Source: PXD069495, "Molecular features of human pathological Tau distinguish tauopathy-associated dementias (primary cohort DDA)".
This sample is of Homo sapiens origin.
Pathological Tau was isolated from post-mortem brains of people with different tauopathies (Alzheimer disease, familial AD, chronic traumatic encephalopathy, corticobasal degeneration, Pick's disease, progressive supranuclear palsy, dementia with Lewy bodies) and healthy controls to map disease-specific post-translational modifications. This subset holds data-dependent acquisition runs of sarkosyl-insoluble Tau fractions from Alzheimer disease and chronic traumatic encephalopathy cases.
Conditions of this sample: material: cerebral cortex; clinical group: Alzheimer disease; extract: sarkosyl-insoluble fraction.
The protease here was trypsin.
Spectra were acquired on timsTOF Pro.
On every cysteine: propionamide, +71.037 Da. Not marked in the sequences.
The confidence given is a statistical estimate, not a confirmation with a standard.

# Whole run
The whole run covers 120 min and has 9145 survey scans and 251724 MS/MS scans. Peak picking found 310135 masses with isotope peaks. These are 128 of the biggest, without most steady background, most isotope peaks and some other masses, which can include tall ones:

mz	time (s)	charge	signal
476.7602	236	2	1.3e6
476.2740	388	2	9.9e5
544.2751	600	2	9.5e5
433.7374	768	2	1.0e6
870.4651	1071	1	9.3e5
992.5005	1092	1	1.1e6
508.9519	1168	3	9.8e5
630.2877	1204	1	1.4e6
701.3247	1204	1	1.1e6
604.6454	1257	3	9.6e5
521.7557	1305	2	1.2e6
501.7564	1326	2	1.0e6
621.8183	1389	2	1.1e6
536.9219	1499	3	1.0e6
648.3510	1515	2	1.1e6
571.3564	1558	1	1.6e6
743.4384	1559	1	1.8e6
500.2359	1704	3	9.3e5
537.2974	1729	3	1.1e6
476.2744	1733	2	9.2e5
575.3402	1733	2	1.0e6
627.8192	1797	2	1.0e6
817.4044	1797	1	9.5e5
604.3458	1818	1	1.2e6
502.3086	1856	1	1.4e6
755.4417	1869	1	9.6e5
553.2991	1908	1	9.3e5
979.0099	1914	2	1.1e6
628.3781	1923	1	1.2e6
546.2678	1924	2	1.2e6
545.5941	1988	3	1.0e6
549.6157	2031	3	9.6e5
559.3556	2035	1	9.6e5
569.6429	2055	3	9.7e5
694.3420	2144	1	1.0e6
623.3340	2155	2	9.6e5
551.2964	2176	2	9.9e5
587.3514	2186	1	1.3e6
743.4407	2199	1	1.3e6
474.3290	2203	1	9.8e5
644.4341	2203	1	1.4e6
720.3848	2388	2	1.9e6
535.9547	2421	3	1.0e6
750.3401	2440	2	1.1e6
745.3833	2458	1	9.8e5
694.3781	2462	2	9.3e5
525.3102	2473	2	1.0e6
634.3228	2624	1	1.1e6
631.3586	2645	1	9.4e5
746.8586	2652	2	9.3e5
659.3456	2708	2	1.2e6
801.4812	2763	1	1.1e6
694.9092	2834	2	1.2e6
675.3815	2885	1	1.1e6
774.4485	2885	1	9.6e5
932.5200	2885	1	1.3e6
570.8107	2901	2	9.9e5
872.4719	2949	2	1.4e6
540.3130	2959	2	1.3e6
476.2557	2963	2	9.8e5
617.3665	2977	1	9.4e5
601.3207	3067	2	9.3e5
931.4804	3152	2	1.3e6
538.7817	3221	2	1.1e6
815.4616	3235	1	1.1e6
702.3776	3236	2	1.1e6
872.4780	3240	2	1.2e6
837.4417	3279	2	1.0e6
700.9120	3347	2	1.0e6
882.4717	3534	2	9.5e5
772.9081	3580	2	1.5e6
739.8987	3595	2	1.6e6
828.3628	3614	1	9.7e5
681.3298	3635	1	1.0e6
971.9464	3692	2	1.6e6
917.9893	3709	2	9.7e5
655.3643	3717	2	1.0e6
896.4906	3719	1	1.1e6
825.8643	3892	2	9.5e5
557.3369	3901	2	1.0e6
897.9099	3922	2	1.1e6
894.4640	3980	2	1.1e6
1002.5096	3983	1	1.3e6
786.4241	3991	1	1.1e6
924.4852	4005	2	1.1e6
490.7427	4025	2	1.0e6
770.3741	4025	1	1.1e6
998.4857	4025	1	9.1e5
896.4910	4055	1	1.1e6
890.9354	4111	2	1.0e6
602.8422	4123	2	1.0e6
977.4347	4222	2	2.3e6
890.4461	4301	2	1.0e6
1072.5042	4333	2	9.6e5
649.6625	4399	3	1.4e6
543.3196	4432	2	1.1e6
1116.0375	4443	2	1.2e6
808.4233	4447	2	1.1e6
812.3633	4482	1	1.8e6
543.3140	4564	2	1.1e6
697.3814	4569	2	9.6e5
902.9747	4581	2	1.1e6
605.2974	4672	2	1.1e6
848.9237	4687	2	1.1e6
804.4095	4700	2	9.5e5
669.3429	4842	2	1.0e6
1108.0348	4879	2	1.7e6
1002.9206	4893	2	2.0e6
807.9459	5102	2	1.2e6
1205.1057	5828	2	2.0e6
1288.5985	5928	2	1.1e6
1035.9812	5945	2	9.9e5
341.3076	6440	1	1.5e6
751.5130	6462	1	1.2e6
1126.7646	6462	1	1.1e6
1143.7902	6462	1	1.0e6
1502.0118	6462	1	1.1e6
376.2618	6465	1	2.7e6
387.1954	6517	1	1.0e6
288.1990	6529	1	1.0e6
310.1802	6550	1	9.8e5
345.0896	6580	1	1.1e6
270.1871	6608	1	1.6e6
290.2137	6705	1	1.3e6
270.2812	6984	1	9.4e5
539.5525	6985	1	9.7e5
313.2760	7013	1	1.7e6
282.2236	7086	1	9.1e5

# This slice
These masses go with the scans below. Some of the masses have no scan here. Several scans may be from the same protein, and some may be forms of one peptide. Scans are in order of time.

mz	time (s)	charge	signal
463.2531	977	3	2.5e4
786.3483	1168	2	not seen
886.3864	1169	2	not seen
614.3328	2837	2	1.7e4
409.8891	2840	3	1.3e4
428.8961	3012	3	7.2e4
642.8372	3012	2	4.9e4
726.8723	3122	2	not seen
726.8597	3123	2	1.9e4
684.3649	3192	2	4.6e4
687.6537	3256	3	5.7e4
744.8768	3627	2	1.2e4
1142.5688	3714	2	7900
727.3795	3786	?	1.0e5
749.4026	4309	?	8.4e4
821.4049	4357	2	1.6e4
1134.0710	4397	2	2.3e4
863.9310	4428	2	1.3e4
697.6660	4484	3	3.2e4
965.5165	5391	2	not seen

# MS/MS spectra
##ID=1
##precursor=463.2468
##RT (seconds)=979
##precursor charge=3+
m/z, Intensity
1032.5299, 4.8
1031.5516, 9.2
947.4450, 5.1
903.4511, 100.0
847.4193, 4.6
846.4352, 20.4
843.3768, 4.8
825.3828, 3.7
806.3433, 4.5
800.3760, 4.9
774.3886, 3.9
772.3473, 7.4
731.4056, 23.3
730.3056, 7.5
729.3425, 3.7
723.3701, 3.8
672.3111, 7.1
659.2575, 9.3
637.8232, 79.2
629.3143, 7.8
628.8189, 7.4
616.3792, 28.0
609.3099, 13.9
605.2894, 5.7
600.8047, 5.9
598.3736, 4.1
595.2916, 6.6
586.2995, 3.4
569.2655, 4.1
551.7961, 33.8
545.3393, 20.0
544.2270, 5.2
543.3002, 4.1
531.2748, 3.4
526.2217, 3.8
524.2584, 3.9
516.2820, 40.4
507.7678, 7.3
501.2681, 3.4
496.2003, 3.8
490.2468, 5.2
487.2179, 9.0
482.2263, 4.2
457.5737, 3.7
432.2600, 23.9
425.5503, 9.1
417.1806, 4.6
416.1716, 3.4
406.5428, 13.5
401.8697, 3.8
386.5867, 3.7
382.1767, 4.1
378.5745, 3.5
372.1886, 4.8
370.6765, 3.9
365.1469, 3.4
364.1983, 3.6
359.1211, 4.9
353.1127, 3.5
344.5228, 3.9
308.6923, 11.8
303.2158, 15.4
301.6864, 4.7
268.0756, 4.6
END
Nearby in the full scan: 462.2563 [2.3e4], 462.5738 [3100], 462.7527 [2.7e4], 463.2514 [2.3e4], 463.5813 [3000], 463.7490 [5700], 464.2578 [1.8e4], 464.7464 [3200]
Matched peaks:
mz,ion
303.2158,y(2)
432.2600,y(3)
545.3393,y(4)
616.3792,y(5)
308.6923,y(5)²⁺
731.4056,y(6)
846.4352,y(7)
903.4511,y(8)
1031.5516,y(9)
516.2820,y(9)²⁺
551.7961,y(10)²⁺
609.3099,y(11)²⁺
406.5428,y(11)³⁺
637.8232,y(12)²⁺
425.5503,y(12)³⁺
772.3473,b(8)
843.3768,b(9)
598.3736,y(5)-H2O
507.7678,y(9)-NH3²⁺
600.8047,y(11)-NH3²⁺
628.8189,y(12)-H2O²⁺
629.3143,y(12)-NH3²⁺
825.3828,b(9)-H2O
457.5737,parent-NH3³⁺
359.1211,int. GDDA
372.1886,int. GN[Deamidated]AK
Possible peptides: {"IGN[Deamidated]AKGDDALEKR": "99%"}
From: Phosphoserine aminotransferase (PSAT1, Q9Y617)

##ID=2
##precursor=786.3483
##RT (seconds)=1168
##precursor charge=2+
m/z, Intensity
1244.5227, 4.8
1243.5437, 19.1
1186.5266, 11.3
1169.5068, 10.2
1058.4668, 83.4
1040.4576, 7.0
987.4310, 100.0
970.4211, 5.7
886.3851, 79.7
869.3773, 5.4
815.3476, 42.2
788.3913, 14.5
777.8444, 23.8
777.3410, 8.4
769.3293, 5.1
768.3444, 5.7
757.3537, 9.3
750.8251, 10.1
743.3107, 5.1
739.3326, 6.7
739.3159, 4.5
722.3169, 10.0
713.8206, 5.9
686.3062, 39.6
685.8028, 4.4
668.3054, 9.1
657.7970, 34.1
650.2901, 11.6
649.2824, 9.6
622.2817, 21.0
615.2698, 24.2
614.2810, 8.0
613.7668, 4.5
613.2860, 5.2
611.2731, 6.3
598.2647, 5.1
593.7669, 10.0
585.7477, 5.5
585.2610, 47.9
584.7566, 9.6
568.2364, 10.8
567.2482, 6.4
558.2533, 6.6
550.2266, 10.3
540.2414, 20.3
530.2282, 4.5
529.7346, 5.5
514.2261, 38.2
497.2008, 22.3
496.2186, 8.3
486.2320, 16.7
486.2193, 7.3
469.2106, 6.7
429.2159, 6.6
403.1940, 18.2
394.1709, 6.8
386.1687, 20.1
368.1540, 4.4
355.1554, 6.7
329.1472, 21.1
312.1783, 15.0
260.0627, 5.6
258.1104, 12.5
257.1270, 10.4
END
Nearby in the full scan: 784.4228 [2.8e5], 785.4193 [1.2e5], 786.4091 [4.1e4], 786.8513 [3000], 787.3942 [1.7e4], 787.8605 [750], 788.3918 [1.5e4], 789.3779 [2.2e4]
Matched peaks:
mz,ion
312.1783,y(2)
486.2193,y(3)
615.2698,y(4)
815.3476,y(6)
987.4310,y(8)
1058.4668,y(9)
529.7346,y(9)²⁺
1186.5266,y(10)
593.7669,y(10)²⁺
1243.5437,y(11)
622.2817,y(11)²⁺
657.7970,y(12)²⁺
722.3169,y(13)²⁺
750.8251,y(14)²⁺
258.1104,b(3)
329.1472,b(4)
386.1687,b(5)
514.2261,b(6)
585.2610,b(7)
686.3062,b(8)
757.3537,b(9)
886.3851,b(10)
970.4211,y(8)-NH3
1040.4576,y(9)-H2O
1169.5068,y(10)-NH3
584.7566,y(10)-H2O²⁺
613.7668,y(11)-NH3²⁺
649.2824,y(12)-NH3²⁺
368.1540,b(5)-H2O
496.2186,b(6)-H2O
497.2008,b(6)-NH3
567.2482,b(7)-H2O
568.2364,b(7)-NH3
668.3054,b(8)-H2O
739.3326,b(9)-H2O
869.3773,b(10)-NH3
486.2320,a(6)
777.3410,parent-H2O²⁺
777.8444,parent-NH3²⁺
Possible peptides: {"AGEAGQATAEAECHR": "99%"}
From: Probable bifunctional dTTP/UTP pyrophosphatase/methyltransferase protein (ASMTL, O95671)

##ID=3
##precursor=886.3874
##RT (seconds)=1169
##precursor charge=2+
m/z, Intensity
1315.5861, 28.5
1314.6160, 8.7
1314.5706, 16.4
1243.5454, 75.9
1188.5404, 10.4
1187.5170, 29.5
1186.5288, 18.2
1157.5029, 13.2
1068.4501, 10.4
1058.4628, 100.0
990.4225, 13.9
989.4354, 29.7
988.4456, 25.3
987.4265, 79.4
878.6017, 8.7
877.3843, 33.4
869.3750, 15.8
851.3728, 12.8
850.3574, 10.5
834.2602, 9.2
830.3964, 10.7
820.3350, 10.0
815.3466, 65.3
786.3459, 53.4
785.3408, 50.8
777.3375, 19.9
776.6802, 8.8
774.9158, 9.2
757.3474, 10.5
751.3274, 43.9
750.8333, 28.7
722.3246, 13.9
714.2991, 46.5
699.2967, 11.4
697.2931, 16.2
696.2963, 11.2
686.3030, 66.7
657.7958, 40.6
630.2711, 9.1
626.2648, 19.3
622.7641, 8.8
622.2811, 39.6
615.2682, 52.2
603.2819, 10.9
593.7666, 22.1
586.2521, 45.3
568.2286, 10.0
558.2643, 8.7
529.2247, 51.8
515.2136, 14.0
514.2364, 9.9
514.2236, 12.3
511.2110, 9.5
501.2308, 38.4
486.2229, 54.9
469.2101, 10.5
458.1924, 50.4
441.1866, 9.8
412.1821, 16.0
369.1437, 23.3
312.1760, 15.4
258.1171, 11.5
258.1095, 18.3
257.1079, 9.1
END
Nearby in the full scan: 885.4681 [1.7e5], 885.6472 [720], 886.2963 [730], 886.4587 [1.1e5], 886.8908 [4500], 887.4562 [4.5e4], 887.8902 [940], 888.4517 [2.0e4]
Relative to scan 2, this peptide measures about 200.08 Da heavier. Shared peaks include scan 2's y(9), y(10), y(10)²⁺, y(11), y(11)²⁺, y(12)²⁺, y(13)²⁺ and y(14)²⁺. Shifted by that mass: scan 2's b(3) to 458.1924 (b(5) here), b(4) to 529.2247 (b(6) here), b(5) to 586.2521 (b(7) here), b(6) to 714.2991 (b(8) here), b(7) to 785.3408 (b(9) here).
Matched peaks:
mz,ion
312.1760,y(2)
486.2229,y(3)
615.2682,y(4)
686.3030,y(5)
815.3466,y(6)
987.4265,y(8)
1058.4628,y(9)
1186.5288,y(10)
593.7666,y(10)²⁺
1243.5454,y(11)
622.2811,y(11)²⁺
1314.5706,y(12)
657.7958,y(12)²⁺
722.3246,y(13)²⁺
750.8333,y(14)²⁺
786.3459,y(15)²⁺
458.1924,b(5)
529.2247,b(6)
586.2521,b(7)
714.2991,b(8)
785.3408,b(9)
1157.5029,b(13)
777.3375,y(15)-H2O²⁺
511.2110,b(6)-H2O
568.2286,b(7)-H2O
696.2963,b(8)-H2O
869.3750,b(10)-NH3
1068.4501,b(12)-H2O
501.2308,a(6)
757.3474,a(9)
877.3843,parent-H2O²⁺
258.1095,int. EAG
Possible peptides: {"AEAGEAGQATAEAECHR": "99%"}
From: Probable bifunctional dTTP/UTP pyrophosphatase/methyltransferase protein (ASMTL, O95671)

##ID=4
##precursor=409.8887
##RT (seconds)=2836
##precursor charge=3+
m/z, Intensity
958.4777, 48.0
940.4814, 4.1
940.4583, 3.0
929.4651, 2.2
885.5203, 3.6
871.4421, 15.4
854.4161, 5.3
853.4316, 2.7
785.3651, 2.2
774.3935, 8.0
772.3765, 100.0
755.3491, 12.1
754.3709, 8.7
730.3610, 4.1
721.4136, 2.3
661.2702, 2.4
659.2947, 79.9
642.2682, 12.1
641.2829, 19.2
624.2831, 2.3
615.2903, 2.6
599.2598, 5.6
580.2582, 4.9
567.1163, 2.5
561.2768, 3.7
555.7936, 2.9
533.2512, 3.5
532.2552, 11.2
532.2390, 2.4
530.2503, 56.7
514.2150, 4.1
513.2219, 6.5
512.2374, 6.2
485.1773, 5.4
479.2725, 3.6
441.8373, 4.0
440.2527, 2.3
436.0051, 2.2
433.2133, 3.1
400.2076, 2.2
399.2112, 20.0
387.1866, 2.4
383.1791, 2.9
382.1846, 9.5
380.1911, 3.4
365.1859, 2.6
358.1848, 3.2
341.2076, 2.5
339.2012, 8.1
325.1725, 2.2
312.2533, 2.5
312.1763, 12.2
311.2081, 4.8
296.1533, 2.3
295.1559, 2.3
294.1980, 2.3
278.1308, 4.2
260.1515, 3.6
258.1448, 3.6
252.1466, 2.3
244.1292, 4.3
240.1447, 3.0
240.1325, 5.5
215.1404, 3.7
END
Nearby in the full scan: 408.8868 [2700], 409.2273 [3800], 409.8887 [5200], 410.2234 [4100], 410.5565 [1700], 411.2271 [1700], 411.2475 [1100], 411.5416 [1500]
Matched peaks:
mz,ion
312.1763,y(2)
399.2112,y(3)
530.2503,y(4)
659.2947,y(5)
772.3765,y(6)
871.4421,y(7)
958.4777,y(8)
295.1559,y(2)-NH3
382.1846,y(3)-NH3
512.2374,y(4)-H2O
513.2219,y(4)-NH3
641.2829,y(5)-H2O
642.2682,y(5)-NH3
754.3709,y(6)-H2O
755.3491,y(6)-NH3
853.4316,y(7)-H2O
854.4161,y(7)-NH3
940.4583,y(8)-H2O
555.7936,y(10)-H2O²⁺
339.2012,b(4)-H2O
240.1325,int. GIS-H2O
258.1448,int. GIS
485.1773,int. EMSH
Possible peptides: {"VGISVLEMSHR": "99%"}
From: Phosphoserine aminotransferase (PSAT1, Q9Y617)

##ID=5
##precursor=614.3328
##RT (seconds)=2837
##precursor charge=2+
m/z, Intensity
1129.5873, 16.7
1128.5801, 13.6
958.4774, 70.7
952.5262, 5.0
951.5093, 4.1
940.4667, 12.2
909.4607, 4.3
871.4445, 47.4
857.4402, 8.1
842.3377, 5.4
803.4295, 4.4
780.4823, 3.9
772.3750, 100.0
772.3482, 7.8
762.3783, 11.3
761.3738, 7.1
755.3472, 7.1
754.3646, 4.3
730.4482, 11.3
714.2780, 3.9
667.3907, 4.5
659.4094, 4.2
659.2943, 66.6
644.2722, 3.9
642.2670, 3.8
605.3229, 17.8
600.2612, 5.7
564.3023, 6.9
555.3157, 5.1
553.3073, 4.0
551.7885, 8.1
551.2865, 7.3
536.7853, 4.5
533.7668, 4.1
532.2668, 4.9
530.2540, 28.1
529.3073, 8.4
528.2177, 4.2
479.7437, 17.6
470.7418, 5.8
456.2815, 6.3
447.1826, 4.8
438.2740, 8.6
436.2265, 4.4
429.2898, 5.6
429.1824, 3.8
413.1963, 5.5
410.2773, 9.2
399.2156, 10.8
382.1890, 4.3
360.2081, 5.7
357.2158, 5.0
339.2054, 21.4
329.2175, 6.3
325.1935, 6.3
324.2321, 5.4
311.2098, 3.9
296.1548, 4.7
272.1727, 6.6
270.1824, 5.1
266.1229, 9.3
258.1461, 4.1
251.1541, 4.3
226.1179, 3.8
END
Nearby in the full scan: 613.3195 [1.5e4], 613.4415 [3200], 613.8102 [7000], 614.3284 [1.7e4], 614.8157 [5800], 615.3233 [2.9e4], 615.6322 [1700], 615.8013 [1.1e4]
The same neutral mass as scan 4, at another charge and at about the same time. The peaks in common include scan 4's y(3), y(4), y(5), y(6), y(7) and y(8).
Matched peaks:
mz,ion
399.2156,y(3)
530.2540,y(4)
659.2943,y(5)
772.3750,y(6)
871.4445,y(7)
436.2265,y(7)²⁺
958.4774,y(8)
479.7437,y(8)²⁺
1128.5801,y(10)
270.1824,b(3)
357.2158,b(4)
456.2815,b(5)
382.1890,y(3)-NH3
642.2670,y(5)-NH3
754.3646,y(6)-H2O
755.3472,y(6)-NH3
940.4667,y(8)-H2O
470.7418,y(8)-H2O²⁺
339.2054,b(4)-H2O
438.2740,b(5)-H2O
329.2175,a(4)
605.3229,parent-H2O²⁺
258.1461,int. GIS
1129.5873,y(10)+i
Possible peptides: {"VGISVLEMSHR": "99%"}
From: Phosphoserine aminotransferase (PSAT1, Q9Y617)

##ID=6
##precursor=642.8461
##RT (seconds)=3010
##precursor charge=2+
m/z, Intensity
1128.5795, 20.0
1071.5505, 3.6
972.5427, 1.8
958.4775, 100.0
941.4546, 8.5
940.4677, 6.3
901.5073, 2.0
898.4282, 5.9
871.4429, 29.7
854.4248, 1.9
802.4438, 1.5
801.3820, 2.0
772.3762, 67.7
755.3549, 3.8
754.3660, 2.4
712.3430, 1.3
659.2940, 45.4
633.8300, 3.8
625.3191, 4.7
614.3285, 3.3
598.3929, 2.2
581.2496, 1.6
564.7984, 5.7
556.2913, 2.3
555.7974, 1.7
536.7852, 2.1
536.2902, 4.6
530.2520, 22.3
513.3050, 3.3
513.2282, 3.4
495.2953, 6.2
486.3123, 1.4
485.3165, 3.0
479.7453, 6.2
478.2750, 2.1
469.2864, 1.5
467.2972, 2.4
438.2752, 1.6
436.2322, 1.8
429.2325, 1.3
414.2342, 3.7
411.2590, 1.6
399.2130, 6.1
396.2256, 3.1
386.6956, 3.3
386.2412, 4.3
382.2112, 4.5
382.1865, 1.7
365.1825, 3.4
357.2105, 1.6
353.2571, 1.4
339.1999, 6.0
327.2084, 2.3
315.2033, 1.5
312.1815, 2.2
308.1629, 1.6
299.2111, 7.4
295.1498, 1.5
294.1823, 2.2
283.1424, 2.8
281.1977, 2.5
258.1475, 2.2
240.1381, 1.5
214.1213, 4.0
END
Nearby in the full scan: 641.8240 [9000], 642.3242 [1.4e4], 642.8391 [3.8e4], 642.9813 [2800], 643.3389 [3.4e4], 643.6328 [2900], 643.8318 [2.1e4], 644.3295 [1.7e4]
Against scan 5, this peptide measures about 57.03 Da heavier. Recurring here: that scan's y(4), y(5), y(6), y(7), y(7)²⁺, y(8), y(8)²⁺ and y(10). Moved by the same mass: scan 5's b(3) to 327.2084 (b(4) here), b(4) to 414.2342 (b(5) here), b(5) to 513.3050 (b(6) here).
Matched peaks:
mz,ion
312.1815,y(2)
399.2130,y(3)
530.2520,y(4)
659.2940,y(5)
772.3762,y(6)
386.6956,y(6)²⁺
871.4429,y(7)
436.2322,y(7)²⁺
958.4775,y(8)
479.7453,y(8)²⁺
1071.5505,y(9)
536.2902,y(9)²⁺
1128.5795,y(10)
564.7984,y(10)²⁺
614.3285,y(11)²⁺
214.1213,b(3)
327.2084,b(4)
414.2342,b(5)
513.3050,b(6)
295.1498,y(2)-NH3
382.1865,y(3)-NH3
513.2282,y(4)-NH3
754.3660,y(6)-H2O
755.3549,y(6)-NH3
854.4248,y(7)-NH3
940.4677,y(8)-H2O
941.4546,y(8)-NH3
555.7974,y(10)-H2O²⁺
556.2913,y(10)-NH3²⁺
396.2256,b(5)-H2O
495.2953,b(6)-H2O
299.2111,a(4)
386.2412,a(5)
633.8300,parent-H2O²⁺
258.1475,int. GIS
429.2325,int. SVLE
Possible peptides: {"GVGISVLEMSHR": "99%"}
From: Phosphoserine aminotransferase (PSAT1, Q9Y617)

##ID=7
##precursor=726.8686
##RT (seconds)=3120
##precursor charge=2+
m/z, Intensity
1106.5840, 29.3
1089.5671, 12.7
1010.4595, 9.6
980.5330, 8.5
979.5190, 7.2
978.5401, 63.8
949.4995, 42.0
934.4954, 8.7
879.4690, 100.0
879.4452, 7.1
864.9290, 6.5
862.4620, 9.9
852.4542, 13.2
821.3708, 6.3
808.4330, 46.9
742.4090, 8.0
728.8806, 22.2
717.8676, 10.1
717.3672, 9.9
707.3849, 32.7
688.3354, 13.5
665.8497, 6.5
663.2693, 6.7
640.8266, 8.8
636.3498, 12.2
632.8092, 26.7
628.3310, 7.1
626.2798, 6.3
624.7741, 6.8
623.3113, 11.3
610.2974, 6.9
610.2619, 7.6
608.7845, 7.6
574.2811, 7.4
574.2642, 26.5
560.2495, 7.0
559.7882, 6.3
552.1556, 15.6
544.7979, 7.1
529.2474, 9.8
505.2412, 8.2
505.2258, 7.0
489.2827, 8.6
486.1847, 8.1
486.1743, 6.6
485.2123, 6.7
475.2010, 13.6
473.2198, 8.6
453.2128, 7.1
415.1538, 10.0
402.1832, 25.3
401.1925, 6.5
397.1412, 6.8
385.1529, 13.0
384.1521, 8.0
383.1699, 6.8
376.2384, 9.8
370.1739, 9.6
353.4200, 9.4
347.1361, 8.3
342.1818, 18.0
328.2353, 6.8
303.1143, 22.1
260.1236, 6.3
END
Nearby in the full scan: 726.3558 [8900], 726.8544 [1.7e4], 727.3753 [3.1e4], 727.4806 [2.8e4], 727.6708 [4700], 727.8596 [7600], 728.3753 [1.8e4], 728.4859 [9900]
Matched peaks:
mz,ion
489.2827,y(4)
636.3498,y(5)
707.3849,y(6)
808.4330,y(7)
879.4690,y(8)
978.5401,y(9)
1106.5840,y(10)
640.8266,y(11)²⁺
347.1361,b(3)
475.2010,b(4)
574.2642,b(5)
1089.5671,y(10)-NH3
544.7979,y(10)-H2O²⁺
717.8676,parent-H2O²⁺
303.1143,int. CQ
402.1832,int. CQV
473.2198,int. ACQV
Possible peptides: {"TACQVATAFNLSR": "99%"}
From: Probable bifunctional dTTP/UTP pyrophosphatase/methyltransferase protein (ASMTL, O95671)

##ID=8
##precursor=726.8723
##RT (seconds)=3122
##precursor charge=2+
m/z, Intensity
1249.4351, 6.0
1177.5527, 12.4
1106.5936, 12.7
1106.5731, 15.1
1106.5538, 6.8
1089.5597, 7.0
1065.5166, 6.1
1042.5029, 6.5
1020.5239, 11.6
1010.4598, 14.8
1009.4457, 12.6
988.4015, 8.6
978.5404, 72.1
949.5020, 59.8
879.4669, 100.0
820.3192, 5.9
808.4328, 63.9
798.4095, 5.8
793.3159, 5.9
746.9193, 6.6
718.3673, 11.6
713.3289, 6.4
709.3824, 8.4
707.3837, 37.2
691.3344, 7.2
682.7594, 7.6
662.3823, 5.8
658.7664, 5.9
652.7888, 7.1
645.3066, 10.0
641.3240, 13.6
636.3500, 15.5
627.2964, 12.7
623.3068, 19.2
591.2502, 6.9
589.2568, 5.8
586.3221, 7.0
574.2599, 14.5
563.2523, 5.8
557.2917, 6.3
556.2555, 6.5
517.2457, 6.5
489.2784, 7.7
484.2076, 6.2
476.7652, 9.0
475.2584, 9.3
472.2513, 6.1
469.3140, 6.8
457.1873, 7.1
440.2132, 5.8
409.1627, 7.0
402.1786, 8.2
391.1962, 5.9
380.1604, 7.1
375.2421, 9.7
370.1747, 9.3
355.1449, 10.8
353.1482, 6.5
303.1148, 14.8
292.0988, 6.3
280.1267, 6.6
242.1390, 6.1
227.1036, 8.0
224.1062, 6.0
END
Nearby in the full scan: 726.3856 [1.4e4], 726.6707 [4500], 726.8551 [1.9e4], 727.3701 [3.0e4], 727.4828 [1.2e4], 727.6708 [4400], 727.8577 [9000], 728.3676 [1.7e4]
The same precursor as scan 7 and at about the same time. Shared peaks include scan 7's b(5), y(4), y(5), y(6), y(7), y(8), y(9) and y(10).
Matched peaks:
mz,ion
375.2421,y(3)
489.2784,y(4)
636.3500,y(5)
707.3837,y(6)
808.4328,y(7)
879.4669,y(8)
978.5404,y(9)
1106.5936,y(10)
574.2599,b(5)
645.3066,b(6)
472.2513,y(4)-NH3
1089.5597,y(10)-NH3
457.1873,b(4)-H2O
556.2555,b(5)-H2O
627.2964,b(6)-H2O
718.3673,parent-NH3²⁺
303.1148,int. CQ
391.1962,int. ATAF
402.1786,int. CQV
Possible peptides: {"TACQVATAFNLSR": "99%"}
From: Probable bifunctional dTTP/UTP pyrophosphatase/methyltransferase protein (ASMTL, O95671)

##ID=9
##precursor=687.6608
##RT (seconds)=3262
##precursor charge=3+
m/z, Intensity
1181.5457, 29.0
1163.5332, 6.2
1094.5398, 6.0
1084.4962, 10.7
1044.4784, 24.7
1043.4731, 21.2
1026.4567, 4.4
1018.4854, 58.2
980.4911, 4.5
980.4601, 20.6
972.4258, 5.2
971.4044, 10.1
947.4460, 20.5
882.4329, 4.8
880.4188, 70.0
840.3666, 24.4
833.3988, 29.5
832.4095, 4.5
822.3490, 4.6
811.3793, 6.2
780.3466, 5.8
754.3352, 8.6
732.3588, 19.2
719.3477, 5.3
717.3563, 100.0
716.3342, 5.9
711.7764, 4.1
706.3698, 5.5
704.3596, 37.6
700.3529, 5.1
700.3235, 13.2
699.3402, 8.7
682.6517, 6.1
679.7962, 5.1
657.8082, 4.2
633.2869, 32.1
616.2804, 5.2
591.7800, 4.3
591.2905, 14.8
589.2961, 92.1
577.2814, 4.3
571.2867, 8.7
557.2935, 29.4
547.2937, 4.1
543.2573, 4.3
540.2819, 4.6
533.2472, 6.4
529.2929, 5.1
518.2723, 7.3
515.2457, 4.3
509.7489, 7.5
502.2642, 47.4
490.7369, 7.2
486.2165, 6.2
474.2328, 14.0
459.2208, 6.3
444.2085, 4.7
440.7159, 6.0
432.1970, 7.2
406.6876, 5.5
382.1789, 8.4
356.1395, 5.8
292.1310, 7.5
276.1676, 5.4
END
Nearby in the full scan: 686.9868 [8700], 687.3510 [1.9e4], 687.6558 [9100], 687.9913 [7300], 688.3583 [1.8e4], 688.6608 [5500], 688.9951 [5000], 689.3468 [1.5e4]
Matched peaks:
mz,ion
276.1676,y(2)
502.2642,y(4)
589.2961,y(5)
717.3563,y(6)
880.4188,y(7)
440.7159,y(7)²⁺
1043.4731,y(8)
444.2085,b(4)
557.2935,b(5)
704.3596,b(6)
832.4095,b(7)
947.4460,b(8)
474.2328,b(8)²⁺
1018.4854,b(9)
509.7489,b(9)²⁺
1181.5457,b(10)
780.3466,b(13)²⁺
571.2867,y(5)-H2O
699.3402,y(6)-H2O
700.3235,y(6)-NH3
432.1970,y(7)-NH3²⁺
1026.4567,y(8)-NH3
1163.5332,b(10)-H2O
292.1310,int. YQ
1044.4784,y(8)+i
Possible peptides: {"KAEDLFQDAYYQSPETR": "99%"}
From: Probable bifunctional dTTP/UTP pyrophosphatase/methyltransferase protein (ASMTL, O95671)
Apparently also in the isolation window: MHSPQTSAMLFTVDNEAGK (3+), giving b(3) 356.1395, y(6) 633.2869, y(8) 833.3988, b(8) 840.3666, b(9) 971.4044, b(10) 1084.4962

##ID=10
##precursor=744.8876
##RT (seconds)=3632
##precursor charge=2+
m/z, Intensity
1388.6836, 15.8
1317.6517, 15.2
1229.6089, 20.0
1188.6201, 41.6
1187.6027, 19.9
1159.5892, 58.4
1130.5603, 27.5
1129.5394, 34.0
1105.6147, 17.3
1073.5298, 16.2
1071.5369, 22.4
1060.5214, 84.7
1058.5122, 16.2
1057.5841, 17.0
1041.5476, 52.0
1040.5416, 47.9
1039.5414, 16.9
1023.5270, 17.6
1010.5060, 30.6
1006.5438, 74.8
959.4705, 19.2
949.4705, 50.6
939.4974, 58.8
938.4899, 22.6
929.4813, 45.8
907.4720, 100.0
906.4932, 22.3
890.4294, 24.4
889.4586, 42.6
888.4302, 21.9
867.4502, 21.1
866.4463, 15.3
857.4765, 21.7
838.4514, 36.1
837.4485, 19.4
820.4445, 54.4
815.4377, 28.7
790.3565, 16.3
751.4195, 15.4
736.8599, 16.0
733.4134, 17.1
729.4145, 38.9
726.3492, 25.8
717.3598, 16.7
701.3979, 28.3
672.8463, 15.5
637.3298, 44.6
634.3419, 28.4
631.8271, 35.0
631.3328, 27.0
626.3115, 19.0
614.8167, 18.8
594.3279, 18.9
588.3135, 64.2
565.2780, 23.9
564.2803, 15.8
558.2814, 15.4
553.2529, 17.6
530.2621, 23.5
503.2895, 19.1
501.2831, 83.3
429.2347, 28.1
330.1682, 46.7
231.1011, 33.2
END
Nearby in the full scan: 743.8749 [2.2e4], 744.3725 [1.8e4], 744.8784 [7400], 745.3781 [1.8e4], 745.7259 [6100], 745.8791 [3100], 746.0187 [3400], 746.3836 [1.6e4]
Matched peaks:
mz,ion
501.2831,y(4)
588.3135,y(5)
701.3979,y(6)
815.4377,y(7)
929.4813,y(8)
1060.5214,y(9)
1159.5892,y(10)
231.1011,b(2)
330.1682,b(3)
429.2347,b(4)
Possible peptides: {"TEVVMNNLSPAWK": "99%"}
From: Copine-4 (CPNE4, Q96A23)

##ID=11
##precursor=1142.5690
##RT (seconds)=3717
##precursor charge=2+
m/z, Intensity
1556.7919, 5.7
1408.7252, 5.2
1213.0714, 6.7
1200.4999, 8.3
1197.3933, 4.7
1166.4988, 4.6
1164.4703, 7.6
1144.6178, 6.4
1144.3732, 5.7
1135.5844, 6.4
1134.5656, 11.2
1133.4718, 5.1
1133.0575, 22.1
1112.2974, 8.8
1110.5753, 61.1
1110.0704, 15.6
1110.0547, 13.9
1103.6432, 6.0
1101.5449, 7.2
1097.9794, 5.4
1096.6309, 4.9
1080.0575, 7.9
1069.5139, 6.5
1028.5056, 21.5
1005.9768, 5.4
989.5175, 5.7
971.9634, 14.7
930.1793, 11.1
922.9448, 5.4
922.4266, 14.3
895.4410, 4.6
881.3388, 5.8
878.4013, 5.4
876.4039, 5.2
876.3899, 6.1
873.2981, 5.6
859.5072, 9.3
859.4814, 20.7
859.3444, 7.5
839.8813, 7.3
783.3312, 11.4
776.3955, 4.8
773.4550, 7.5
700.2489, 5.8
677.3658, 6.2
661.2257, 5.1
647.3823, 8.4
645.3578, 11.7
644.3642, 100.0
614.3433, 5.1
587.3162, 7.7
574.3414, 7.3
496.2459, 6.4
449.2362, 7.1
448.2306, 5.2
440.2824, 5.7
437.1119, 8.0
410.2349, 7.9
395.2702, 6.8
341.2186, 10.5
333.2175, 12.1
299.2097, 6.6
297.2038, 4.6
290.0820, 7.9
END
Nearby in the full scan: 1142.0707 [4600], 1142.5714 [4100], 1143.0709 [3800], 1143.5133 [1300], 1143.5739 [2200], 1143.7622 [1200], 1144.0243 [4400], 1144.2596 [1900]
Matched peaks:
mz,ion
333.2175,y(3)
644.3642,y(6)
859.4814,y(8)
922.4266,y(16)²⁺
971.9634,y(17)²⁺
1028.5056,y(18)²⁺
341.2186,b(4)
440.2824,b(5)
614.3433,b(6)
876.3899,b(8)
1069.5139,y(19)-NH3²⁺
1110.0704,parent-CH4SO²⁺
1133.0575,parent-H2O²⁺
437.1119,int. CDM[Oxidation]
1110.5753,parent-CH4SO²⁺+i
Possible peptides: {"GAVLVCDM[Oxidation]SSNFLSKPVDVSK via the M+1 peak": "70%"}
From: Phosphoserine aminotransferase (PSAT1, Q9Y617), if the peptide is right

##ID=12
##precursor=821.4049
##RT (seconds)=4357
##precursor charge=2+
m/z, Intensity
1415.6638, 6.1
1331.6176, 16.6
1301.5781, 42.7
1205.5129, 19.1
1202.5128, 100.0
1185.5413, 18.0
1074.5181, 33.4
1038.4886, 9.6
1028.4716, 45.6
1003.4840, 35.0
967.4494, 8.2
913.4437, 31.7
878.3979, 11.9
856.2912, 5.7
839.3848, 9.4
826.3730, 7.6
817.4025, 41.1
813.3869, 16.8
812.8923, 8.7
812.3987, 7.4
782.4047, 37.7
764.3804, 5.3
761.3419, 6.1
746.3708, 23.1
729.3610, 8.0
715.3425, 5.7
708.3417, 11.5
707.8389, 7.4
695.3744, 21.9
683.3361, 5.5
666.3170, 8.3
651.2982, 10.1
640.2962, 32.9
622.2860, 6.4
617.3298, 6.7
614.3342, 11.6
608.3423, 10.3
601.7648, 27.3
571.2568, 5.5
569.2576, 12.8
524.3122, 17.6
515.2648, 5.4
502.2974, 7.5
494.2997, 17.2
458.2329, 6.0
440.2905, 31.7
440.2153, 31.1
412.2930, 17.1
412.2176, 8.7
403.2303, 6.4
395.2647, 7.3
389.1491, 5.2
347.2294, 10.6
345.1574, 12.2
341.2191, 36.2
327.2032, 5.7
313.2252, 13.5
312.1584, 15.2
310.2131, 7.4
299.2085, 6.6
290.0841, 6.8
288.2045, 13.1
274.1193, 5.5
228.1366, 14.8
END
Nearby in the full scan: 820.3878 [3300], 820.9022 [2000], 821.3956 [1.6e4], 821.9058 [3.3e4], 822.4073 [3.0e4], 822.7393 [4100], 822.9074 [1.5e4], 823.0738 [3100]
Matched peaks:
mz,ion
347.2294,y(3)
494.2997,y(4)
608.3423,y(5)
695.3744,y(6)
782.4047,y(7)
913.4437,y(8)
1028.4716,y(9)
1202.5128,y(10)
601.7648,y(10)²⁺
1301.5781,y(11)
651.2982,y(11)²⁺
707.8389,y(12)²⁺
228.1366,b(3)
341.2191,b(4)
440.2905,b(5)
614.3342,b(6)
729.3610,b(7)
313.2252,a(4)
412.2930,a(5)
812.3987,parent-H2O²⁺
812.8923,parent-NH3²⁺
389.1491,int. VCD
708.3417,y(12)²⁺+i
813.3869,parent-NH3²⁺+i
Possible peptides: {"GAVLVCDMSSNFLSK": "99%"}
From: Phosphoserine aminotransferase (PSAT1, Q9Y617)

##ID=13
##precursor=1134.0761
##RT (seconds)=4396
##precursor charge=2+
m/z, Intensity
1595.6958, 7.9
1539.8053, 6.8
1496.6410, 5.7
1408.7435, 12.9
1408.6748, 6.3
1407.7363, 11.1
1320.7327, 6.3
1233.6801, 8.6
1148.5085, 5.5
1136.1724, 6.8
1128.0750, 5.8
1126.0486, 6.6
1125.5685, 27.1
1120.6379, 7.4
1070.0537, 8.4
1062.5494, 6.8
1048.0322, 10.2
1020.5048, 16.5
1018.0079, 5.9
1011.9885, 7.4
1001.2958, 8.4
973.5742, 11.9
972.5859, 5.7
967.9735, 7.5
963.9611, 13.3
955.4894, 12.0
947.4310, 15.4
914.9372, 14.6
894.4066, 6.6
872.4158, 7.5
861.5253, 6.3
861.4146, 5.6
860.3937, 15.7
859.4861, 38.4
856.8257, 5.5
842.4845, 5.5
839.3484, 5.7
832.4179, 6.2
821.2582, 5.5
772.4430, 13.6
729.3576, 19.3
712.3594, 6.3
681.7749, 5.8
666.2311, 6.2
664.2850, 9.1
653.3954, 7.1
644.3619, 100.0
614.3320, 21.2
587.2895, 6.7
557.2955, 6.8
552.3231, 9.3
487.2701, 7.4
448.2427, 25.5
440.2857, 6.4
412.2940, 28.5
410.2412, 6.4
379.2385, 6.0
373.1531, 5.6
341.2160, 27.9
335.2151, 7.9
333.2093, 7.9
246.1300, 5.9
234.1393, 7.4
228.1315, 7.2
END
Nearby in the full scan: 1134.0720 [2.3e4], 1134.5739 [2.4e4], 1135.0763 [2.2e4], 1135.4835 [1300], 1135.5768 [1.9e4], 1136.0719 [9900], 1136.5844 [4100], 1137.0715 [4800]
Relative to scan 12, the neutral mass is about 625.34 Da heavier. Shared peaks include that scan's b(3), b(4), b(5), b(6) and b(7). Shifted by that mass, divided by the ion's charge: that scan's y(3) to 972.5859 (y(9) here), y(5) to 1233.6801 (y(11) here), y(6) to 1320.7327 (y(12) here), y(7) to 1407.7363 (y(13) here), y(11)²⁺ to 963.9611 (y(17)²⁺ here).
Matched peaks:
mz,ion
333.2093,y(3)
448.2427,y(4)
644.3619,y(6)
772.4430,y(7)
859.4861,y(8)
972.5859,y(9)
1233.6801,y(11)
1320.7327,y(12)
1407.7363,y(13)
963.9611,y(17)²⁺
1020.5048,y(18)²⁺
1070.0537,y(19)²⁺
228.1315,b(3)
341.2160,b(4)
440.2857,b(5)
614.3320,b(6)
729.3576,b(7)
860.3937,b(8)
947.4310,b(9)
1148.5085,b(11)
1408.6748,b(13)
967.9735,b(18)²⁺
1011.9885,y(18)-NH3²⁺
412.2940,a(5)
1125.5685,parent-NH3²⁺
1408.7435,y(13)+i
Possible peptides: {"GAVLVCDMSSNFLSKPVDVSK": "99%"}
From: Phosphoserine aminotransferase (PSAT1, Q9Y617)

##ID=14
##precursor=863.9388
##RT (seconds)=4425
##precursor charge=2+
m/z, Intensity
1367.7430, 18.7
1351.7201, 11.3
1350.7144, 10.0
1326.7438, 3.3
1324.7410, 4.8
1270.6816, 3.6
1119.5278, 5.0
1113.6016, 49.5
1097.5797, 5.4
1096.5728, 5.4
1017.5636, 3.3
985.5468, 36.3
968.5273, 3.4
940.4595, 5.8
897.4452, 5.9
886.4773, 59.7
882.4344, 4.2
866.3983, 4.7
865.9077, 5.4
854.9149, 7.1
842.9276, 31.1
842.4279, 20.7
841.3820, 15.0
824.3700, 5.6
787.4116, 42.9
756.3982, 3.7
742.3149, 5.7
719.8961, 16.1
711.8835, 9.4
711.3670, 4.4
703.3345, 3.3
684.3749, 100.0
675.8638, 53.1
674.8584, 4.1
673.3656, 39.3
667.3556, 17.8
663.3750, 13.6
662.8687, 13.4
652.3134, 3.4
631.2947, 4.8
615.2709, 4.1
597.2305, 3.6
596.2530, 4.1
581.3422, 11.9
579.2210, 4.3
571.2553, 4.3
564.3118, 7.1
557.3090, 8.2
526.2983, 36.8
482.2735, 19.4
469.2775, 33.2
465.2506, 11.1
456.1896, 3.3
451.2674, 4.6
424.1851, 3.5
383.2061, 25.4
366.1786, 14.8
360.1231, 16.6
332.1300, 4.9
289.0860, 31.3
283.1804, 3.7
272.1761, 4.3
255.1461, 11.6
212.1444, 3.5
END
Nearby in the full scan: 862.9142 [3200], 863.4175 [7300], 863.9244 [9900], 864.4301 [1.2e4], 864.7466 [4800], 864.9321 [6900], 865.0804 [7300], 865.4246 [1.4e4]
Matched peaks:
mz,ion
469.2775,y(5)
526.2983,y(6)
673.3656,y(7)
787.4116,y(8)
886.4773,y(9)
985.5468,y(10)
1113.6016,y(11)
557.3090,y(11)²⁺
940.4595,b(8)
968.5273,y(10)-NH3
1096.5728,y(11)-NH3
596.2530,b(5)-H2O
824.3700,b(7)-NH3
1097.5797,y(11)-NH3+i
Possible peptides: {"[Carbamyl]-MDAPRQVVNFGPGPAK": "35%"}
From: Phosphoserine aminotransferase (PSAT1, Q9Y617), if the peptide is right

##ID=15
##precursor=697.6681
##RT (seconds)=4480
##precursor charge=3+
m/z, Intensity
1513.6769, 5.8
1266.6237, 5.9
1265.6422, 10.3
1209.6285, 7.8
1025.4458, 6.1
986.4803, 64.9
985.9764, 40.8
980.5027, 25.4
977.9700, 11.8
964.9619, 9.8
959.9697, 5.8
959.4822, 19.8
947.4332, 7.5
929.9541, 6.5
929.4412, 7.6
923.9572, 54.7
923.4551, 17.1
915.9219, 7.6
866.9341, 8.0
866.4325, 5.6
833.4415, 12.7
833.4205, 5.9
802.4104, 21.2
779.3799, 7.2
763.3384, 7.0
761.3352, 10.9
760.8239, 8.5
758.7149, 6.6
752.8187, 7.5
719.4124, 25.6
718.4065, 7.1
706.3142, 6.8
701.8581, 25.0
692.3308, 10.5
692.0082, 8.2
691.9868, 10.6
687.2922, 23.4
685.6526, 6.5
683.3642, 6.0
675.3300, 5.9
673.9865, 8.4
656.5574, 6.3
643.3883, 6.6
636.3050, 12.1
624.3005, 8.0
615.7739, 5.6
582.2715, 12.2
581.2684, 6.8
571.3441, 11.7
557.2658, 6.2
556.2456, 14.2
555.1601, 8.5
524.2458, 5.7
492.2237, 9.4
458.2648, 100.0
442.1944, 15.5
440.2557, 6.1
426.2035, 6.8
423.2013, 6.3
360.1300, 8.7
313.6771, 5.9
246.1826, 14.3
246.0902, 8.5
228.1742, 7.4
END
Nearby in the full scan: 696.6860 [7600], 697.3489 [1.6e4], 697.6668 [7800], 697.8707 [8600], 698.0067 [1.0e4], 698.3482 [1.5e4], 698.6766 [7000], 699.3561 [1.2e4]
Matched peaks:
mz,ion
246.1826,y(2)
458.2648,y(4)
571.3441,y(5)
718.4065,y(6)
833.4415,y(7)
980.5027,y(8)
1265.6422,y(11)
701.8581,y(12)²⁺
866.4325,y(15)²⁺
923.4551,y(16)²⁺
246.0902,b(2)
360.1300,b(3)
442.1944,b(8)²⁺
556.2456,b(10)²⁺
687.2922,b(12)²⁺
760.8239,b(13)²⁺
440.2557,y(4)-H2O
691.9868,parent-NH3³⁺
423.2013,int. HGVE
866.9341,y(15)²⁺+i
Possible peptides: {"CANETVHGVEFDFIPDVK": "99%"}
From: Phosphoserine aminotransferase (PSAT1, Q9Y617)

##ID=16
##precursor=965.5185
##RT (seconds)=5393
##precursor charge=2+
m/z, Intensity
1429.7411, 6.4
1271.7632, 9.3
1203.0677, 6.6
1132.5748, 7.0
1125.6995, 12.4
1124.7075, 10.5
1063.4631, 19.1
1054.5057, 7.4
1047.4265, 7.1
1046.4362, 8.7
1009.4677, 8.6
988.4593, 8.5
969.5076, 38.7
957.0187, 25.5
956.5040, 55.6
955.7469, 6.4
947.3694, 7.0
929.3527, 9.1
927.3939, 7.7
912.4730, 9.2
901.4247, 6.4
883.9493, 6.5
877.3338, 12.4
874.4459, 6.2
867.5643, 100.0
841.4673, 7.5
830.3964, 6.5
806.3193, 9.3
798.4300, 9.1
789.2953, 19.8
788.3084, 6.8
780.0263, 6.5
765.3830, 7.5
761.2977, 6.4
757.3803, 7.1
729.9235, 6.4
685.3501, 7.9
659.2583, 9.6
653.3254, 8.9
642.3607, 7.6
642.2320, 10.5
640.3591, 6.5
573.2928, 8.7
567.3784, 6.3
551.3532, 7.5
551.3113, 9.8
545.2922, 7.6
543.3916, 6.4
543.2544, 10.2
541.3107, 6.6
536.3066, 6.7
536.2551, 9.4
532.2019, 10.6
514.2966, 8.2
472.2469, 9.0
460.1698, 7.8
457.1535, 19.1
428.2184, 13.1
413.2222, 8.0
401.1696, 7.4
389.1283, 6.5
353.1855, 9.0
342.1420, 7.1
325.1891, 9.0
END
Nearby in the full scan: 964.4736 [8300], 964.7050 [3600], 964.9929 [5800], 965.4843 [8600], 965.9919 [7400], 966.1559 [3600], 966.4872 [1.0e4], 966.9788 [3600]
Matched peaks:
mz,ion
543.3916,y(5)
867.5643,y(8)
1124.7075,y(11)
1271.7632,y(12)
659.2583,b(7)
806.3193,b(8)
1063.4631,b(11)
457.1535,b(5)-NH3
642.2320,b(7)-NH3
788.3084,b(8)-H2O
789.2953,b(8)-NH3
947.3694,b(10)-NH3
1046.4362,b(11)-NH3
956.5040,parent-H2O²⁺
957.0187,parent-NH3²⁺
325.1891,int. PLN
551.3532,int. PLNLI
Possible peptides: {"QGGGCGQFSAVPLNLIGLK": "60%"}
From: Phosphoserine aminotransferase (PSAT1, Q9Y617), if the peptide is right

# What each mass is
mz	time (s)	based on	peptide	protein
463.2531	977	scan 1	IGN[Deamidated]AKGDDALEKR	PSAT1
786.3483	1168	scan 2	AGEAGQATAEAECHR	ASMTL
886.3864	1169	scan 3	AEAGEAGQATAEAECHR	ASMTL
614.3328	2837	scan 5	VGISVLEMSHR	PSAT1
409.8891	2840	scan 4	VGISVLEMSHR	PSAT1
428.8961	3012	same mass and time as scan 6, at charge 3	GVGISVLEMSHR	PSAT1
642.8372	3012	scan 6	GVGISVLEMSHR	PSAT1
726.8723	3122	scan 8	TACQVATAFNLSR	ASMTL
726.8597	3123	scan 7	TACQVATAFNLSR	ASMTL
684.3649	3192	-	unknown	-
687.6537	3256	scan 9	KAEDLFQDAYYQSPETR	ASMTL
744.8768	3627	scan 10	TEVVMNNLSPAWK	CPNE4
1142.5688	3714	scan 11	GAVLVCDM[Oxidation]SSNFLSKPVDVSK via the M+1 peak (uncertain)	PSAT1, if the peptide is right
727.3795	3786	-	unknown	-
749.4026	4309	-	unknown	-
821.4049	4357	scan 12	GAVLVCDMSSNFLSK	PSAT1
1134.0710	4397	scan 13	GAVLVCDMSSNFLSKPVDVSK	PSAT1
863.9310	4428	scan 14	[Carbamyl]-MDAPRQVVNFGPGPAK (only a guess)	PSAT1, if the peptide is right
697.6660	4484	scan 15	CANETVHGVEFDFIPDVK	PSAT1
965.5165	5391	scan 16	QGGGCGQFSAVPLNLIGLK (uncertain)	PSAT1, if the peptide is right

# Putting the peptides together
- Scans 1, 4, 5, 6, 12, 13 and 15: 6 peptides of Phosphoserine aminotransferase (PSAT1, Q9Y617). These scans cover residues 34-45, 152-190 and 307-319 of its 370 residues. Scans 11, 14 and 16 may belong here too.
- Scans 2, 3, 7, 8 and 9: 4 peptides of Probable bifunctional dTTP/UTP pyrophosphatase/methyltransferase protein (ASMTL, O95671). These scans cover residues 260-276, 409-425 and 439-451 of its 621 residues.